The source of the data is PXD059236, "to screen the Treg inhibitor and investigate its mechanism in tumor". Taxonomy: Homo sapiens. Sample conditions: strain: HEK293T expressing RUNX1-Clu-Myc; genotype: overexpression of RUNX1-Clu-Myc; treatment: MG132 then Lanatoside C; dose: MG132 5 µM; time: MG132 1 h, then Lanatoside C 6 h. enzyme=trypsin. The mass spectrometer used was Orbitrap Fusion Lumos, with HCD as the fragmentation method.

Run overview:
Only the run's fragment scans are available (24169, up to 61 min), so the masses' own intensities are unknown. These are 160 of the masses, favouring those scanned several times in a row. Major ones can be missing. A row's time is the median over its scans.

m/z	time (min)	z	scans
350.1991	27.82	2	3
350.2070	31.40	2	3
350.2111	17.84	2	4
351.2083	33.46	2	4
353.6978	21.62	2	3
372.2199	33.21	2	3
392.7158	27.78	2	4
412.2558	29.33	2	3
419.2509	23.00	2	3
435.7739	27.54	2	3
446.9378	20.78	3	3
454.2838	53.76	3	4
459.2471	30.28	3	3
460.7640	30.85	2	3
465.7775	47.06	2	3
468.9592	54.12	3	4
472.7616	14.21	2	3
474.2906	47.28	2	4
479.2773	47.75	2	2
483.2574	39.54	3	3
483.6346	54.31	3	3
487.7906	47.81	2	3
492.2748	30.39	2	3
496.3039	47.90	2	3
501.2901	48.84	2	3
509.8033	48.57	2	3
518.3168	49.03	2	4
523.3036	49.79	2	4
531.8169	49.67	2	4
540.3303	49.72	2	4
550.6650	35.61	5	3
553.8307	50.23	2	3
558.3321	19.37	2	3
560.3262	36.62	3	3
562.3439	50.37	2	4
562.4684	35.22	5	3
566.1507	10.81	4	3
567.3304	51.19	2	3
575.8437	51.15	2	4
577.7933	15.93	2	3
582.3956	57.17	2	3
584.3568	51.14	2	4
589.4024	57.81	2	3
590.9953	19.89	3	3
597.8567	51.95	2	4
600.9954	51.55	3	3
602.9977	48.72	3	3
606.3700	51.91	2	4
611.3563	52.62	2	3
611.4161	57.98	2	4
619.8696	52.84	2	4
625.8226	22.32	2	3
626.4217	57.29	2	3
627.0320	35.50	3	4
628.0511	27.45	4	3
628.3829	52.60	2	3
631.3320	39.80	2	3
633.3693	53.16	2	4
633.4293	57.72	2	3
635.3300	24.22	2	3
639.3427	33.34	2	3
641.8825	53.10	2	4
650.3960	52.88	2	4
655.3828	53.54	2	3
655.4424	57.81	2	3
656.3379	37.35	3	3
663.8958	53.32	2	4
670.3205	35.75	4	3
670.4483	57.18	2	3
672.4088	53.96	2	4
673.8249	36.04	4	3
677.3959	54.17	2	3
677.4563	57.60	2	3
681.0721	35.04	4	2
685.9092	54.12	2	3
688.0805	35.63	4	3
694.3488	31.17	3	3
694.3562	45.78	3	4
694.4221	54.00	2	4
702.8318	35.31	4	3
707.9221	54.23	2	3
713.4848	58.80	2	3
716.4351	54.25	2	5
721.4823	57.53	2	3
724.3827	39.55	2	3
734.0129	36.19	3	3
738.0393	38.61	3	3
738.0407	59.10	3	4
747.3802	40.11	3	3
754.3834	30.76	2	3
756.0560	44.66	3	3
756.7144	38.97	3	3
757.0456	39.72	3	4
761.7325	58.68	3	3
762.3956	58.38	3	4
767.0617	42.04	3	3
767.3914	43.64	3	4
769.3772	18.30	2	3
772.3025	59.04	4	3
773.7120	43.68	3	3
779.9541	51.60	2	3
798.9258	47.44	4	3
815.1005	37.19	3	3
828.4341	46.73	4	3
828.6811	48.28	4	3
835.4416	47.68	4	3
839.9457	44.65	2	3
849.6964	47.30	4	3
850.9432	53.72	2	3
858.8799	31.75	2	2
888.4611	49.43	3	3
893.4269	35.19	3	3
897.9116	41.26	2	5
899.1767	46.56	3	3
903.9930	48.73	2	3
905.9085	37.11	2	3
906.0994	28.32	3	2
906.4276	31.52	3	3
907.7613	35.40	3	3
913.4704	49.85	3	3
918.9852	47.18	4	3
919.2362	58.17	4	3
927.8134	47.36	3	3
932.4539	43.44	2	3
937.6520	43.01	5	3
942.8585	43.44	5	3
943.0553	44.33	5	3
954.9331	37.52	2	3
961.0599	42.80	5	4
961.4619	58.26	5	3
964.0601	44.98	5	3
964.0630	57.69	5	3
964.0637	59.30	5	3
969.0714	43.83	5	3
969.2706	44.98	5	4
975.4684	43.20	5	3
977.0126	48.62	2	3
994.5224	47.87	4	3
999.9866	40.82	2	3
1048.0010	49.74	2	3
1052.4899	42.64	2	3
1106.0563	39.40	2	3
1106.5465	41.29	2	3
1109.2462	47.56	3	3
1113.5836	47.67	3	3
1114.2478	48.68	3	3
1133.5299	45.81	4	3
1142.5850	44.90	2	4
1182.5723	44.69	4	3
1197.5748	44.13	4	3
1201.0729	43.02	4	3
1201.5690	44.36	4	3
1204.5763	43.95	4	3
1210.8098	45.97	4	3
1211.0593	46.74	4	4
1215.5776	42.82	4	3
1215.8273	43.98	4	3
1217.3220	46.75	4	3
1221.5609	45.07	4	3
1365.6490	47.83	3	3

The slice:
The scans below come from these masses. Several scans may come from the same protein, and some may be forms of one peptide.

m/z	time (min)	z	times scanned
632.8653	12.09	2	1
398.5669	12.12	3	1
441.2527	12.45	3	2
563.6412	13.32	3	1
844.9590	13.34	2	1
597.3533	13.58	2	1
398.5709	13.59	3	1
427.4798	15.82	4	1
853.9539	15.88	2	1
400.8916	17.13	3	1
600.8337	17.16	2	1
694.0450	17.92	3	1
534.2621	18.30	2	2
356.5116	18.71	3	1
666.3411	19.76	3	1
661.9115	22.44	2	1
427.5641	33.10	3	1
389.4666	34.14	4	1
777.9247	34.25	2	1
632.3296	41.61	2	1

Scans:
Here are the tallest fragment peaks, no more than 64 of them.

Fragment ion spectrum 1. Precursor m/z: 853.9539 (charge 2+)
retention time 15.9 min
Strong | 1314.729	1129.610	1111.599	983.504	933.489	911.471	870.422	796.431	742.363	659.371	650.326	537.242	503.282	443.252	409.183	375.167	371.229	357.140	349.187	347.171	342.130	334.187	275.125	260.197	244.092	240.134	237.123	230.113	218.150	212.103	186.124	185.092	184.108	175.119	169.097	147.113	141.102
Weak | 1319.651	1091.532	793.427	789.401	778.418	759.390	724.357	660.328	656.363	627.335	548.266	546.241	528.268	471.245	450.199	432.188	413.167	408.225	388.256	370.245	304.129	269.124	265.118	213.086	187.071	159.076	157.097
Top hit: GATYGKPVHHGVN[Deamidated]QLK
Confidence in the match: 99%
Peak identities: 147.113 y1+, 212.103 b3-H2O+, 230.113 b3+, 260.197 y2+, 334.187 internal PVH, 349.187 internal YGK, 370.245 y3-H2O+, 371.229 y3-NH3+, 375.167 b4-H2O+, 388.256 y3+, 409.183 internal HGVN[Deamidated], 432.188 b5-H2O+, 450.199 b5+, 471.245 internal PVHH, 503.282 y4+, 528.268 internal PVHHG, 627.335 internal PVHHGV, 659.371 y6+, 660.328 b13++, 724.357 b14++, 796.431 y7+, 911.471 b9+, 933.489 y8+, 1129.610 y10+, 1314.729 y12+, 1319.651 b13+

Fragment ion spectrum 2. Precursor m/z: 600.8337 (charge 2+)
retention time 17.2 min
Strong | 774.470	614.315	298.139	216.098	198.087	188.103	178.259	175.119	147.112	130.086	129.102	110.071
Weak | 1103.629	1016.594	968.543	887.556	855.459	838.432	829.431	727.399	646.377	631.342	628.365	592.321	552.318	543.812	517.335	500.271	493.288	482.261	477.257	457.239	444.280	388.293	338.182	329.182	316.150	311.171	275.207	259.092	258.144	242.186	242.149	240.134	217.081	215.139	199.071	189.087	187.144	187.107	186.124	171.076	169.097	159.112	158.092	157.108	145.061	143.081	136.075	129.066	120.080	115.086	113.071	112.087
Top hit: NTLQLHRYR
Confidence in the match: 99%
Peak identities: 110.071 imm. H, 112.087 imm. R-NH3, 136.075 imm. Y, 157.108 y1-H2O+, 158.092 y1-NH3+, 175.119 y1+, 188.103 a2+, 198.087 b2-H2O+, 199.071 b2-NH3+, 216.098 b2+, 311.171 b3-H2O+, 329.182 b3+, 338.182 y2+, 457.239 b4+, 477.257 y3-NH3+, 493.288 y7++, 543.812 y8++, 552.318 b5-H2O+, 592.321 p-NH3++, 614.315 y4-NH3+, 631.342 y4+, 727.399 y5-NH3+, 855.459 y6-NH3+, 968.543 y7-NH3+

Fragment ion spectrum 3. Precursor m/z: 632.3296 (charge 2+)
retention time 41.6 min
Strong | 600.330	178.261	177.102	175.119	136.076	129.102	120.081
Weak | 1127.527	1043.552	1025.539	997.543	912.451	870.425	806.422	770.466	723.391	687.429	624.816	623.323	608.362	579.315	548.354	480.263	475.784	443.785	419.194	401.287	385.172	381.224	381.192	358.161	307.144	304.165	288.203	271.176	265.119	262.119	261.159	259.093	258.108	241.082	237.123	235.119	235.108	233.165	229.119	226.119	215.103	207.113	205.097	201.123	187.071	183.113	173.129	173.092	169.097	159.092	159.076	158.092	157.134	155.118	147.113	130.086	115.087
Top hit: [Gln->pyro-Glu]-QSDVM[Oxidation]RFLLR
Confidence in the match: 99%
Peak identities: 120.081 imm. F, 158.092 y1-NH3+, 175.119 y1+, 271.176 y2-NH3+, 288.203 y2+, 401.287 y3+, 443.785 y7-CH4SO++, 475.784 y7++, 548.354 y4+, 600.330 p-CH4SO++, 623.323 p-H2O++, 687.429 y5-NH3+, 912.451 b8-CH4SO+, 1025.539 b9-CH4SO+

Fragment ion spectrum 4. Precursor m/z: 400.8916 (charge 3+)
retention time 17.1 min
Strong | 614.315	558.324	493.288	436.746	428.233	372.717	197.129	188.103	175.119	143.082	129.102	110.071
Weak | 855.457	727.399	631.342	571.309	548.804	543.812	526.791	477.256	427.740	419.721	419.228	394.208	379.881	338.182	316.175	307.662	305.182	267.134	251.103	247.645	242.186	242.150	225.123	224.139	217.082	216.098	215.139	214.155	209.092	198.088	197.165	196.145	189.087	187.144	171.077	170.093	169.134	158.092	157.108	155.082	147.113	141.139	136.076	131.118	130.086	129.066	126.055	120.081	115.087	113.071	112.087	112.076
The same neutral mass as scan 2, in a different charge state and at about the same time. Shared peaks include that scan's b2+, y1+, y2+, y4+, y7++ and y8++.
Top hit: NTLQLHRYR
Confidence in the match: 99%
Peak identities: 110.071 imm. H, 112.087 imm. R-NH3, 136.076 imm. Y, 157.108 y1-H2O+, 158.092 y1-NH3+, 175.119 y1+, 187.144 internal TL-CO, 188.103 a2+, 197.129 internal TL-H2O, 198.088 b2-H2O+, 214.155 internal LQ-CO, 215.139 internal TL, 216.098 b2+, 242.150 internal LQ, 247.645 y3++, 307.662 y4-NH3++, 316.175 y4++, 338.182 y2+, 372.717 y5++, 428.233 y6-NH3++, 436.746 y6++, 477.256 y3-NH3+, 493.288 y7++, 543.812 y8++, 614.315 y4-NH3+, 631.342 y4+, 727.399 y5-NH3+, 855.457 y6-NH3+

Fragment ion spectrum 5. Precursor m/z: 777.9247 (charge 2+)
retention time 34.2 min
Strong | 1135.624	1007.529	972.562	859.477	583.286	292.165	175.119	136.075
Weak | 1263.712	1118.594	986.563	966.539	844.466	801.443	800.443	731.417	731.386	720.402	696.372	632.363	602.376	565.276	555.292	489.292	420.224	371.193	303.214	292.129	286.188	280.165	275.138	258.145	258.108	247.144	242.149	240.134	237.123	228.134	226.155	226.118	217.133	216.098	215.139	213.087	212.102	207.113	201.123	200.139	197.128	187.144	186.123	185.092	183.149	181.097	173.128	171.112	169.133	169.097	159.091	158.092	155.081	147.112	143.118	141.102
Top hit: GAYKYIQELWRK
Confidence in the match: 99%
Peak identities: 136.075 imm. Y, 147.112 y1+, 159.091 imm. W, 242.149 internal IQ, 258.108 internal QE, 286.188 y2-NH3+, 292.129 b3+, 292.165 internal YK, 303.214 y2+, 371.193 internal IQE, 420.224 b4+, 489.292 y3+, 555.292 a5+, 565.276 b5-H2O+, 583.286 b5+, 602.376 y4+, 632.363 y9++, 696.372 b6+, 731.417 y5+, 859.477 y6+, 972.562 y7+, 1118.594 y8-NH3+, 1135.624 y8+, 1263.712 y9+

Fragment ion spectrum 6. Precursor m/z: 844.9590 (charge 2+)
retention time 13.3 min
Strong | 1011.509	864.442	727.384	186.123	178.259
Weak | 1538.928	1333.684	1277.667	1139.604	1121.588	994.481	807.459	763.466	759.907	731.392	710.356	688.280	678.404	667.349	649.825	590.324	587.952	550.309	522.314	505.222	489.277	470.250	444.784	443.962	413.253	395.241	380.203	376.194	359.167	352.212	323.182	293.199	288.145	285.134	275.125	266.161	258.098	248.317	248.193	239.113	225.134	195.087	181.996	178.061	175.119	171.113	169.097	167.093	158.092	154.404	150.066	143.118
Top hit: GLGKGHKFHHTIGGSR
Confidence in the match: 99%
Peak identities: 143.118 a2+, 158.092 y1-NH3+, 167.093 internal GH-CO, 171.113 b2+, 175.119 y1+, 186.123 internal GK, 195.087 internal GH, 239.113 internal HT, 266.161 internal HK, 275.125 internal HH, 285.134 internal FH, 323.182 internal KGH, 359.167 y4-NH3+, 376.194 y4+, 380.203 internal GKGH, 395.241 b5-H2O+, 413.253 b5+, 470.250 internal GHKF, 489.277 y5+, 522.314 a6+, 550.309 b6+, 590.324 y6+, 667.349 y12++, 678.404 b7+, 710.356 y7-NH3+, 727.384 y7+, 731.392 y13++, 759.907 y14++, 807.459 b8-H2O+, 864.442 y8+, 994.481 y9-NH3+, 1011.509 y9+, 1121.588 y10-H2O+, 1139.604 y10+, 1333.684 y12+

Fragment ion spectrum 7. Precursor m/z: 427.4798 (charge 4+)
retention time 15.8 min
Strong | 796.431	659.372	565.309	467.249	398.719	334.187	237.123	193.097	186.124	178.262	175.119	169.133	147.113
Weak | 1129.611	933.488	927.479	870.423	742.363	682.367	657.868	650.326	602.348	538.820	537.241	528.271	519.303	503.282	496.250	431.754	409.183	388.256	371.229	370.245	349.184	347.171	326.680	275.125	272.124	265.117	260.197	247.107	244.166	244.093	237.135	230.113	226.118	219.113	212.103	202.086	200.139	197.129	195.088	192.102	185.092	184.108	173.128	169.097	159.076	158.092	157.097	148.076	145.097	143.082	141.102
Same neutral mass as scan 1, in a different charge state and at about the same time. Shared peaks include scan 1's y1+, y2+, y3+, y4+, y6+, y7+, y8+ and y10+.
Top hit: GATYGKPVHHGVN[Deamidated]QLK
Confidence in the match: 98%
Peak identities: 147.113 y1+, 212.103 b3-H2O+, 230.113 b3+, 260.197 y2+, 272.124 internal GVN[Deamidated], 334.187 internal PVH, 349.184 internal YGK, 370.245 y3-H2O+, 371.229 y3-NH3+, 388.256 y3+, 398.719 y7++, 409.183 internal HGVN[Deamidated], 467.249 y8++, 503.282 y4+, 528.271 internal PVHHG, 565.309 y10++, 602.348 y5+, 657.868 y12++, 659.372 y6+, 796.431 y7+, 933.488 y8+, 1129.611 y10+

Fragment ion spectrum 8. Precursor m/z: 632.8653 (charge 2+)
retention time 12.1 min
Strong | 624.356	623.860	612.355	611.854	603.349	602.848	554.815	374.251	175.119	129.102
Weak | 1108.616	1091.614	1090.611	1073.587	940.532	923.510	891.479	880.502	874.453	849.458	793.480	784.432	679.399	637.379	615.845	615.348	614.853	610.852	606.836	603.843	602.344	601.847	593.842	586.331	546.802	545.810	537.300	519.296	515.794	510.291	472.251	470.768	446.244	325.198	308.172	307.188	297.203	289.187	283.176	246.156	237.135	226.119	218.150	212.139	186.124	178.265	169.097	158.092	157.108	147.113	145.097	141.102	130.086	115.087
Top hit: APRPTRPDKAR
Confidence in the match: 99%
Peak identities: 141.102 a2+, 157.108 y1-H2O+, 158.092 y1-NH3+, 169.097 b2+, 175.119 y1+, 246.156 y2+, 297.203 a3+, 307.188 b3-H2O+, 308.172 b3-NH3+, 325.198 b3+, 374.251 y3+, 446.244 b8++, 470.768 y8++, 472.251 y4-NH3+, 510.291 b9++, 537.300 b10-NH3++, 545.810 b10++, 586.331 y5+, 623.860 p-H2O++, 624.356 p-NH3++, 679.399 b6+, 874.453 b8-NH3+, 891.479 b8+, 923.510 y8-NH3+, 940.532 y8+, 1073.587 b10-NH3+, 1090.611 b10+

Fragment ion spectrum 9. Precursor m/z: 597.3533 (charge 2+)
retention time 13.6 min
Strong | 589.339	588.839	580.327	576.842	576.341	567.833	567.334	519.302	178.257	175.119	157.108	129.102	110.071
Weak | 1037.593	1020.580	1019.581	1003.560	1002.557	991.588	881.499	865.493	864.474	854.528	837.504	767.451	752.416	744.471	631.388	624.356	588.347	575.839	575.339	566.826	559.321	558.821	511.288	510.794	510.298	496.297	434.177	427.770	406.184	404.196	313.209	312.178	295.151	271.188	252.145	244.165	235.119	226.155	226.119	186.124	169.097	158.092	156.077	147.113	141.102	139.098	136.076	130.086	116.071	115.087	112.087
Top hit: RRNTLQLHR
Confidence in the match: 99%
Peak identities: 110.071 imm. H, 112.087 imm. R-NH3, 157.108 y1-H2O+, 158.092 y1-NH3+, 175.119 y1+, 295.151 y2-NH3+, 312.178 y2+, 313.209 b2+, 510.298 b8++, 510.794 y8-NH3++, 519.302 y8++, 588.347 p-H2O++, 588.839 p-NH3++, 589.339 p-NH3++ iso1, 624.356 b5-NH3+, 752.416 b6-NH3+, 767.451 y6+, 864.474 y7-NH3+, 865.493 b7-NH3+, 881.499 y7+, 991.588 a8+, 1002.557 b8-NH3+, 1019.581 b8+, 1020.580 y8-NH3+, 1037.593 y8+

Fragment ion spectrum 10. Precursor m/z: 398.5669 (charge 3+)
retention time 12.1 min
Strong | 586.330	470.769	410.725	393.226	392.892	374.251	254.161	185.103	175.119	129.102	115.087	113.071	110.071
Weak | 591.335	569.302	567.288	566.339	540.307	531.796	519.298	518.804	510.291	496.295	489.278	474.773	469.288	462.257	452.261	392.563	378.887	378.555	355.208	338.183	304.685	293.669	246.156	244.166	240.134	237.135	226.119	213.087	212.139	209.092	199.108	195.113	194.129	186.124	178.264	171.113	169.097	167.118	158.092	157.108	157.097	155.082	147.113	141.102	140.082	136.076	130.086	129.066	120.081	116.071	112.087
Compared with scan 8, this peptide measures about 71.04 Da lighter. The peaks in common include scan 8's y1+, y2+, y3+, y5+ and y8++. Shifted by that mass, divided by the ion's charge: that scan's b3+ to 254.161 (b2+ here), b8++ to 410.725 (b7++ here), b9++ to 474.773 (b8++ here), b10++ to 510.291 (b9++ here).
Top hit: PRPTRPDKAR
Confidence in the match: 99%
Peak identities: 112.087 imm. R-NH3, 157.108 y1-H2O+, 158.092 y1-NH3+, 171.113 internal PT-CO, 175.119 y1+, 199.108 internal PT, 213.087 internal PD, 237.135 b2-NH3+, 246.156 y2+, 254.161 b2+, 293.669 y5++, 304.685 b5++, 355.208 internal RPT, 374.251 y3+, 392.563 p-H2O+++, 392.892 p-NH3+++, 393.226 p-NH3+++ iso1, 410.725 b7++, 452.261 b4+, 462.257 y8-NH3++, 470.769 y8++, 474.773 b8++, 489.278 y4+, 510.291 b9++, 540.307 y9-NH3++, 567.288 internal PTRPD, 569.302 y5-NH3+, 586.330 y5+, 591.335 b5-NH3+

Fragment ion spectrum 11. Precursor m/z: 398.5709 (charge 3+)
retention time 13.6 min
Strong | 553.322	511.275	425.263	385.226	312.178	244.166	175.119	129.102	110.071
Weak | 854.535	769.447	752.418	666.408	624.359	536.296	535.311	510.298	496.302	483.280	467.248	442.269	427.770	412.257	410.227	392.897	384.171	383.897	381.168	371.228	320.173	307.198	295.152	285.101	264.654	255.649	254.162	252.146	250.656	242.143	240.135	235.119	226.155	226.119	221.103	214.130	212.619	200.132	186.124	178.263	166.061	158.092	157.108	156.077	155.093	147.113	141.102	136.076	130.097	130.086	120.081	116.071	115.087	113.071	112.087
The same neutral mass as scan 9, in a different charge state and at about the same time. Recurring here: scan 9's b8++, y1+ and y2+.
Top hit: RRNTLQLHR
Confidence in the match: 99%
Peak identities: 110.071 imm. H, 112.087 imm. R-NH3, 157.108 b2++, 158.092 y1-NH3+, 175.119 y1+, 214.130 b3++, 255.649 b4-H2O++, 264.654 b4++, 295.152 y2-NH3+, 312.178 y2+, 385.226 b6++, 392.897 p-NH3+++, 410.227 b3-NH3+, 425.263 y3+, 510.298 b8++, 511.275 b4-NH3+, 535.311 y4-H2O+, 536.296 y4-NH3+, 553.322 y4+, 624.359 b5-NH3+, 666.408 y5+, 752.418 b6-NH3+, 769.447 b6+

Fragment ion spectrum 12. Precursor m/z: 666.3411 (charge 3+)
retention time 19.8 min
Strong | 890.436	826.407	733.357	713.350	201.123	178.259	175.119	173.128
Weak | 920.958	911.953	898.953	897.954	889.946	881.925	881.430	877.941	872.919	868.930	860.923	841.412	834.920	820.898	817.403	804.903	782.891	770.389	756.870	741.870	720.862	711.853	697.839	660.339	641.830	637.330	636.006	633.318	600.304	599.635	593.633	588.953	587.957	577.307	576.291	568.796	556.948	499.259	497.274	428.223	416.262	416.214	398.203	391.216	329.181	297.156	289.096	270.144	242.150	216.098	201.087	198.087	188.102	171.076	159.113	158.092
Top hit: SLQSVAEERAGRHC[Carbamidomethyl]GALR
Confidence in the match: 99%
Peak identities: 158.092 y1-NH3+, 173.128 a2+, 175.119 y1+, 188.102 internal QS-CO, 198.087 internal QS-H2O, 201.087 internal AE, 201.123 b2+, 216.098 internal QS, 242.150 internal LQ, 289.096 internal C[Carbamidomethyl]GA, 329.181 b3+, 398.203 b4-H2O+, 416.214 b4+, 416.262 y4+, 497.274 b5-H2O+, 499.259 y9++, 556.948 y15+++, 568.796 y10-NH3++, 576.291 y5+, 577.307 y10++, 599.635 y16+++, 633.318 y11-NH3++, 637.330 y17+++, 641.830 y11++, 660.339 p-H2O+++, 697.839 y12-NH3++, 713.350 y6+, 733.357 y13-NH3++, 741.870 y13++, 782.891 y14-NH3++, 834.920 y15++, 889.946 y16-H2O++, 890.436 y16-NH3++, 898.953 y16++, 911.953 b17++

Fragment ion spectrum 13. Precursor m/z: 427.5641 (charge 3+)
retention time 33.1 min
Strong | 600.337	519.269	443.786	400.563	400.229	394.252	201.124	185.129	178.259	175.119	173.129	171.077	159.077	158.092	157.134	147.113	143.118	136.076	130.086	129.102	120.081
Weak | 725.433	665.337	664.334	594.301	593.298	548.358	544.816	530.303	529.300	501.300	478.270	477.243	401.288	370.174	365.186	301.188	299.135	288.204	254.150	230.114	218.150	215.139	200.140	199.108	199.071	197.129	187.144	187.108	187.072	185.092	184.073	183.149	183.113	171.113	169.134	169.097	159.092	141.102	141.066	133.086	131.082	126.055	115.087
Compared with scan 3, this peptide measures about 17.03 Da heavier. The peaks in common include that scan's y1+, y2+, y3+ and y4+.
Top hit: QSDVM[Oxidation]RFLLR
Confidence in the match: 90%
Peak identities: 120.081 imm. F, 158.092 y1-NH3+, 175.119 y1+, 199.071 b2-NH3+, 288.204 y2+, 401.288 y3+, 548.358 y4+

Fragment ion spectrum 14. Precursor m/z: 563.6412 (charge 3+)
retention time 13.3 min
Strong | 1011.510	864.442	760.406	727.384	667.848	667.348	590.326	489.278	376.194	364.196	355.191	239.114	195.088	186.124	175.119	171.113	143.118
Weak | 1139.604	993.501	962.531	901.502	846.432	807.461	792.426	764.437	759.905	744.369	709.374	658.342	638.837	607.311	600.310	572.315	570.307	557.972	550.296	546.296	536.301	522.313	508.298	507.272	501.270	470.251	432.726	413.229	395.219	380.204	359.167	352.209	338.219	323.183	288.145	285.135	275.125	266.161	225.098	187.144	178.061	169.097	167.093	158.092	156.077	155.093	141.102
The same neutral mass as scan 6, at another charge and at about the same time. The peaks in common include scan 6's y5+, y6+, y7+, y8+, y9+, y10+, y12++ and y14++.
Top hit: GLGKGHKFHHTIGGSR
Confidence in the match: 99%
Peak identities: 143.118 a2+, 158.092 y1-NH3+, 167.093 internal GH-CO, 171.113 b2+, 175.119 y1+, 186.124 internal GK, 195.088 internal GH, 239.114 internal HT, 266.161 internal HK, 275.125 internal HH, 285.135 internal FH, 323.183 internal KGH, 338.219 b4-H2O+, 355.191 y7-H2O++, 359.167 y4-NH3+, 364.196 y7++, 376.194 y4+, 380.204 internal GKGH, 413.229 internal HKF, 432.726 y8++, 470.251 internal GHKF, 489.278 y5+, 550.296 b10++, 570.307 y10++, 572.315 y6-H2O+, 590.326 y6+, 638.837 y11++, 658.342 y12-H2O++, 667.348 y12++, 667.848 y12++ iso1, 709.374 y7-H2O+, 727.384 y7+, 759.905 y14++, 760.406 y14++ iso1, 807.461 b8-H2O+, 846.432 y8-H2O+, 864.442 y8+, 962.531 b9+, 993.501 y9-H2O+, 1011.510 y9+, 1139.604 y10+

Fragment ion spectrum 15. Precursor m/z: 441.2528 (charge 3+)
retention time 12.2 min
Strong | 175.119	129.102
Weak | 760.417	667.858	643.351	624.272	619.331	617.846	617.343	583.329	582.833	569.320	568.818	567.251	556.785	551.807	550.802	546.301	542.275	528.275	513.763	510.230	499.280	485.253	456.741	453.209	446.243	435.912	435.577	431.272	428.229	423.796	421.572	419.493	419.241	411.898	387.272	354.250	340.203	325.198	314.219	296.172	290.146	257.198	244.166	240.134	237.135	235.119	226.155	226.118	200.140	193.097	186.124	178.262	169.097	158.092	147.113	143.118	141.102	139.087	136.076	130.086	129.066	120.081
Against scan 8, this peptide measures about 57.02 Da heavier. The peaks in common include that scan's b2+, b3+, b8++ and y1+. Shifted by that mass, divided by the ion's charge: that scan's y3+ to 431.272, y5+ to 643.351, y8++ to 499.280.
Top hit: APRPTRPDK[Carbamidomethyl]AR
Confidence in the match: 75%
Alternative assignments: anything else (25%)
Peak identities: 141.102 a2+, 158.092 y1-NH3+, 169.097 b2+, 175.119 y1+, 325.198 b3+, 340.203 b6++, 431.272 y3+, 435.577 p-NH3+++, 446.243 b8++, 499.280 y8++, 546.301 y4+, 568.818 y9-NH3++, 569.320 y9-NH3++ iso1, 617.343 y10-NH3++, 617.846 y10-NH3++ iso1, 643.351 y5+

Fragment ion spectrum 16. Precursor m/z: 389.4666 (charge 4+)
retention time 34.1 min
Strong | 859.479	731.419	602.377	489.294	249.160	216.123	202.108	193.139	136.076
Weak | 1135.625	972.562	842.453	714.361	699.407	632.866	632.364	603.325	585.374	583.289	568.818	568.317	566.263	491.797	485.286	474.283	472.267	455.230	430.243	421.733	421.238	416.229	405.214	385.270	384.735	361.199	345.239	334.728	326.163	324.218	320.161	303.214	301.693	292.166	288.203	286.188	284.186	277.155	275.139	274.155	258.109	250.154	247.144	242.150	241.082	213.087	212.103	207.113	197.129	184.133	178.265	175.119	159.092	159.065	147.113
The same neutral mass as scan 5, at another charge and at about the same time. Recurring here: scan 5's y2+, y3+, y4+, y5+, y6+, y7+, y8+ and y9++.
Top hit: GAYKYIQELWRK
Confidence in the match: 99%
Peak identities: 136.076 imm. Y, 147.113 y1+, 159.092 imm. W, 242.150 internal IQ, 249.160 internal YI-CO, 258.109 internal QE, 277.155 internal YI, 286.188 y2-NH3+, 292.166 internal YK, 301.693 y4++, 303.214 y2+, 405.214 internal YIQ, 421.238 y6-H2O++, 421.733 y6-NH3++, 430.243 y6++, 455.230 internal YKY, 472.267 y3-NH3+, 489.294 y3+, 566.263 b5-NH3+, 568.317 y8++, 568.818 y8++ iso1, 583.289 b5+, 602.377 y4+, 632.364 y9++, 632.866 y9++ iso1, 731.419 y5+, 842.453 y6-NH3+, 859.479 y6+, 972.562 y7+, 1135.625 y8+

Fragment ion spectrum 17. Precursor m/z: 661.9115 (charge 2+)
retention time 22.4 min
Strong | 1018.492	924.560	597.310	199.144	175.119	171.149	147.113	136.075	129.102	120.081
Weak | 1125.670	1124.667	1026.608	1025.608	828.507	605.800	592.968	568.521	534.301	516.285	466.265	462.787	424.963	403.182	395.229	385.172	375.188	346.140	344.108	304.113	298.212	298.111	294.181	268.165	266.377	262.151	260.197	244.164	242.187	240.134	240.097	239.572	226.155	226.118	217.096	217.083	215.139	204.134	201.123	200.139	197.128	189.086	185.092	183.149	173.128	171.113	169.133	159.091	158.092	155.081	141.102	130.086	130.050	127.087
Top hit: unassigned

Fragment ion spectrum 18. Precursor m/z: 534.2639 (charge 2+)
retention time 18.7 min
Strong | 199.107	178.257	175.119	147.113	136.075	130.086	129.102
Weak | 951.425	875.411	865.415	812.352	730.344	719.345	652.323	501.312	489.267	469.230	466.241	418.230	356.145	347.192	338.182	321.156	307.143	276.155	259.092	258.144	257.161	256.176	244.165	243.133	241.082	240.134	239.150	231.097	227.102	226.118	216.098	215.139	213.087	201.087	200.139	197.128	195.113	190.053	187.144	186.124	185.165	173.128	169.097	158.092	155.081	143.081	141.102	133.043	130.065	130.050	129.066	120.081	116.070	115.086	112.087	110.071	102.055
Top hit: VRC[Carbamidomethyl]WQYR
Confidence in the match: 99%
Peak identities: 112.087 imm. R-NH3, 133.043 imm. C(cam), 136.075 imm. Y, 158.092 y1-NH3+, 175.119 y1+, 239.150 b2-NH3+, 256.176 b2+, 321.156 y2-NH3+, 338.182 y2+, 466.241 y3+, 652.323 y4+, 730.344 b5+, 812.352 y5+, 951.425 y6-NH3+

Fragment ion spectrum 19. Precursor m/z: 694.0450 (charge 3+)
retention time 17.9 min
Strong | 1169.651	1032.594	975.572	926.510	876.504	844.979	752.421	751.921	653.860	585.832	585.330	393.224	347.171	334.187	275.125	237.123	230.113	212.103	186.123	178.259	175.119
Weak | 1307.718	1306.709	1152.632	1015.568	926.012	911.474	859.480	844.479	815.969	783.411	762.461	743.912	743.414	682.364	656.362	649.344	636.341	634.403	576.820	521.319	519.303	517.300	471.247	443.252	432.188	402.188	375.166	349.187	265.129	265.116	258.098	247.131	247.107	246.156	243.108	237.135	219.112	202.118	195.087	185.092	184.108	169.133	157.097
Against scan 1, this peptide measures about 373.22 Da heavier. Recurring here: that scan's b3+ and b9+. Moved by the same mass: scan 1's y4+ to 876.504 (y7+ here), y6+ to 1032.594 (y9+ here), y7+ to 1169.651 (y10+ here), y8+ to 1306.709 (y11+ here).
Top hit: GATYGKPVHHGVNQLKFAR
Confidence in the match: 99%
Peak identities: 157.097 internal GV, 175.119 y1+, 186.123 internal GK, 195.087 internal HG, 202.118 a3+, 212.103 b3-H2O+, 219.112 internal FA, 230.113 b3+, 237.123 internal TY-CO, 237.135 internal VH, 243.108 internal NQ, 246.156 y2+, 247.107 internal TY-H2O, 247.131 internal HH-CO, 265.116 internal TY, 275.125 internal HH, 334.187 internal PVH, 349.187 internal YGK, 375.166 b4-H2O+, 393.224 y3+, 432.188 b5-H2O+, 471.247 internal PVHH, 521.319 y4+, 576.820 y10-NH3++, 585.330 y10++, 585.832 y10++ iso1, 634.403 y5+, 653.860 y11++, 743.414 y13-NH3++, 743.912 y13-NH3++ iso1, 751.921 y13++, 752.421 y13++ iso1, 762.461 y6+, 815.969 y14++, 844.479 y15++, 844.979 y15++ iso1, 859.480 y7-NH3+, 876.504 y7+, 911.474 b9+, 926.012 y16++, 926.510 y16++ iso1, 975.572 y8+, 1015.568 y9-NH3+, 1032.594 y9+, 1152.632 y10-NH3+, 1169.651 y10+, 1306.709 y11+, 1307.718 y11+ iso1

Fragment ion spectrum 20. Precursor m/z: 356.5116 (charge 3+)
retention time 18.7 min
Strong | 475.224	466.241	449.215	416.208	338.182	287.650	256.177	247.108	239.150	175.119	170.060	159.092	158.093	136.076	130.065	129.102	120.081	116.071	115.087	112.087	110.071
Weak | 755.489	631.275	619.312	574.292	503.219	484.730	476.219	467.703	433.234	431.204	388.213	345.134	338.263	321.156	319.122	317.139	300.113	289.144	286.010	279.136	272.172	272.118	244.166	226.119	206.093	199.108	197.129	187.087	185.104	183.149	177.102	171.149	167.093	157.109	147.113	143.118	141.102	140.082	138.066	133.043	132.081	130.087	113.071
The same neutral mass as scan 18, at another charge and at about the same time. The peaks in common include scan 18's b2+, y1+, y2+ and y3+.
Top hit: VRC[Carbamidomethyl]WQYR
Confidence in the match: 99%
Peak identities: 112.087 imm. R-NH3, 120.081 b2-NH3++, 133.043 imm. C(cam), 136.076 imm. Y, 157.109 y1-H2O+, 158.093 y1-NH3+, 159.092 imm. W, 175.119 y1+, 239.150 b2-NH3+, 256.177 b2+, 289.144 internal RC[Carbamidomethyl]-CO, 317.139 internal RC[Carbamidomethyl], 321.156 y2-NH3+, 338.182 y2+, 388.213 a3+, 416.208 b3+, 449.215 y3-NH3+, 466.241 y3+, 476.219 y6-NH3++, 484.730 y6++, 503.219 internal RC[Carbamidomethyl]W, 631.275 internal RC[Carbamidomethyl]WQ

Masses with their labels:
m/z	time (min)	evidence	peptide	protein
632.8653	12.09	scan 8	APRPTRPDKAR	RPL15
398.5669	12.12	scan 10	PRPTRPDKAR	RPL15
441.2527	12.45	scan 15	APRPTRPDK[Carbamidomethyl]AR (uncertain)	RPL15, if the peptide is right
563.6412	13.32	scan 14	GLGKGHKFHHTIGGSR	RPL15
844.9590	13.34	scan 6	GLGKGHKFHHTIGGSR	RPL15
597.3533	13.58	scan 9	RRNTLQLHR	RPL15
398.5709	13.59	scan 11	RRNTLQLHR	RPL15
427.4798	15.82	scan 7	GATYGKPVHHGVN[Deamidated]QLK	RPL15
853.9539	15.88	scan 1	GATYGKPVHHGVN[Deamidated]QLK	RPL15
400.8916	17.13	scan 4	NTLQLHRYR	RPL15
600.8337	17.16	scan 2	NTLQLHRYR	RPL15
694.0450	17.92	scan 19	GATYGKPVHHGVNQLKFAR	RPL15
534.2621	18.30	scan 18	VRC[Carbamidomethyl]WQYR	RPL15
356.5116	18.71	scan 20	VRC[Carbamidomethyl]WQYR	RPL15
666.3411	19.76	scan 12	SLQSVAEERAGRHC[Carbamidomethyl]GALR	RPL15
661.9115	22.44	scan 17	unlabelled	-
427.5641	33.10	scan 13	QSDVM[Oxidation]RFLLR	RPL15
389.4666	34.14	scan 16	GAYKYIQELWRK	RPL15
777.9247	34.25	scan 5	GAYKYIQELWRK	RPL15
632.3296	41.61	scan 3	[Gln->pyro-Glu]-QSDVM[Oxidation]RFLLR	RPL15

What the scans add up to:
- Scans 1, 2, 3, 4, 5, 6, 7, 8, 9, 10, 11, 12, 13, 14, 16, 18, 19 and 20: 11 peptides of Large ribosomal subunit protein eL15 (RPL15, P61313). These scans cover residues 2-13, 15-31, 39-49, 78-114, 173-188 and 194-204 of its 204 residues. Scan 15 may belong here too.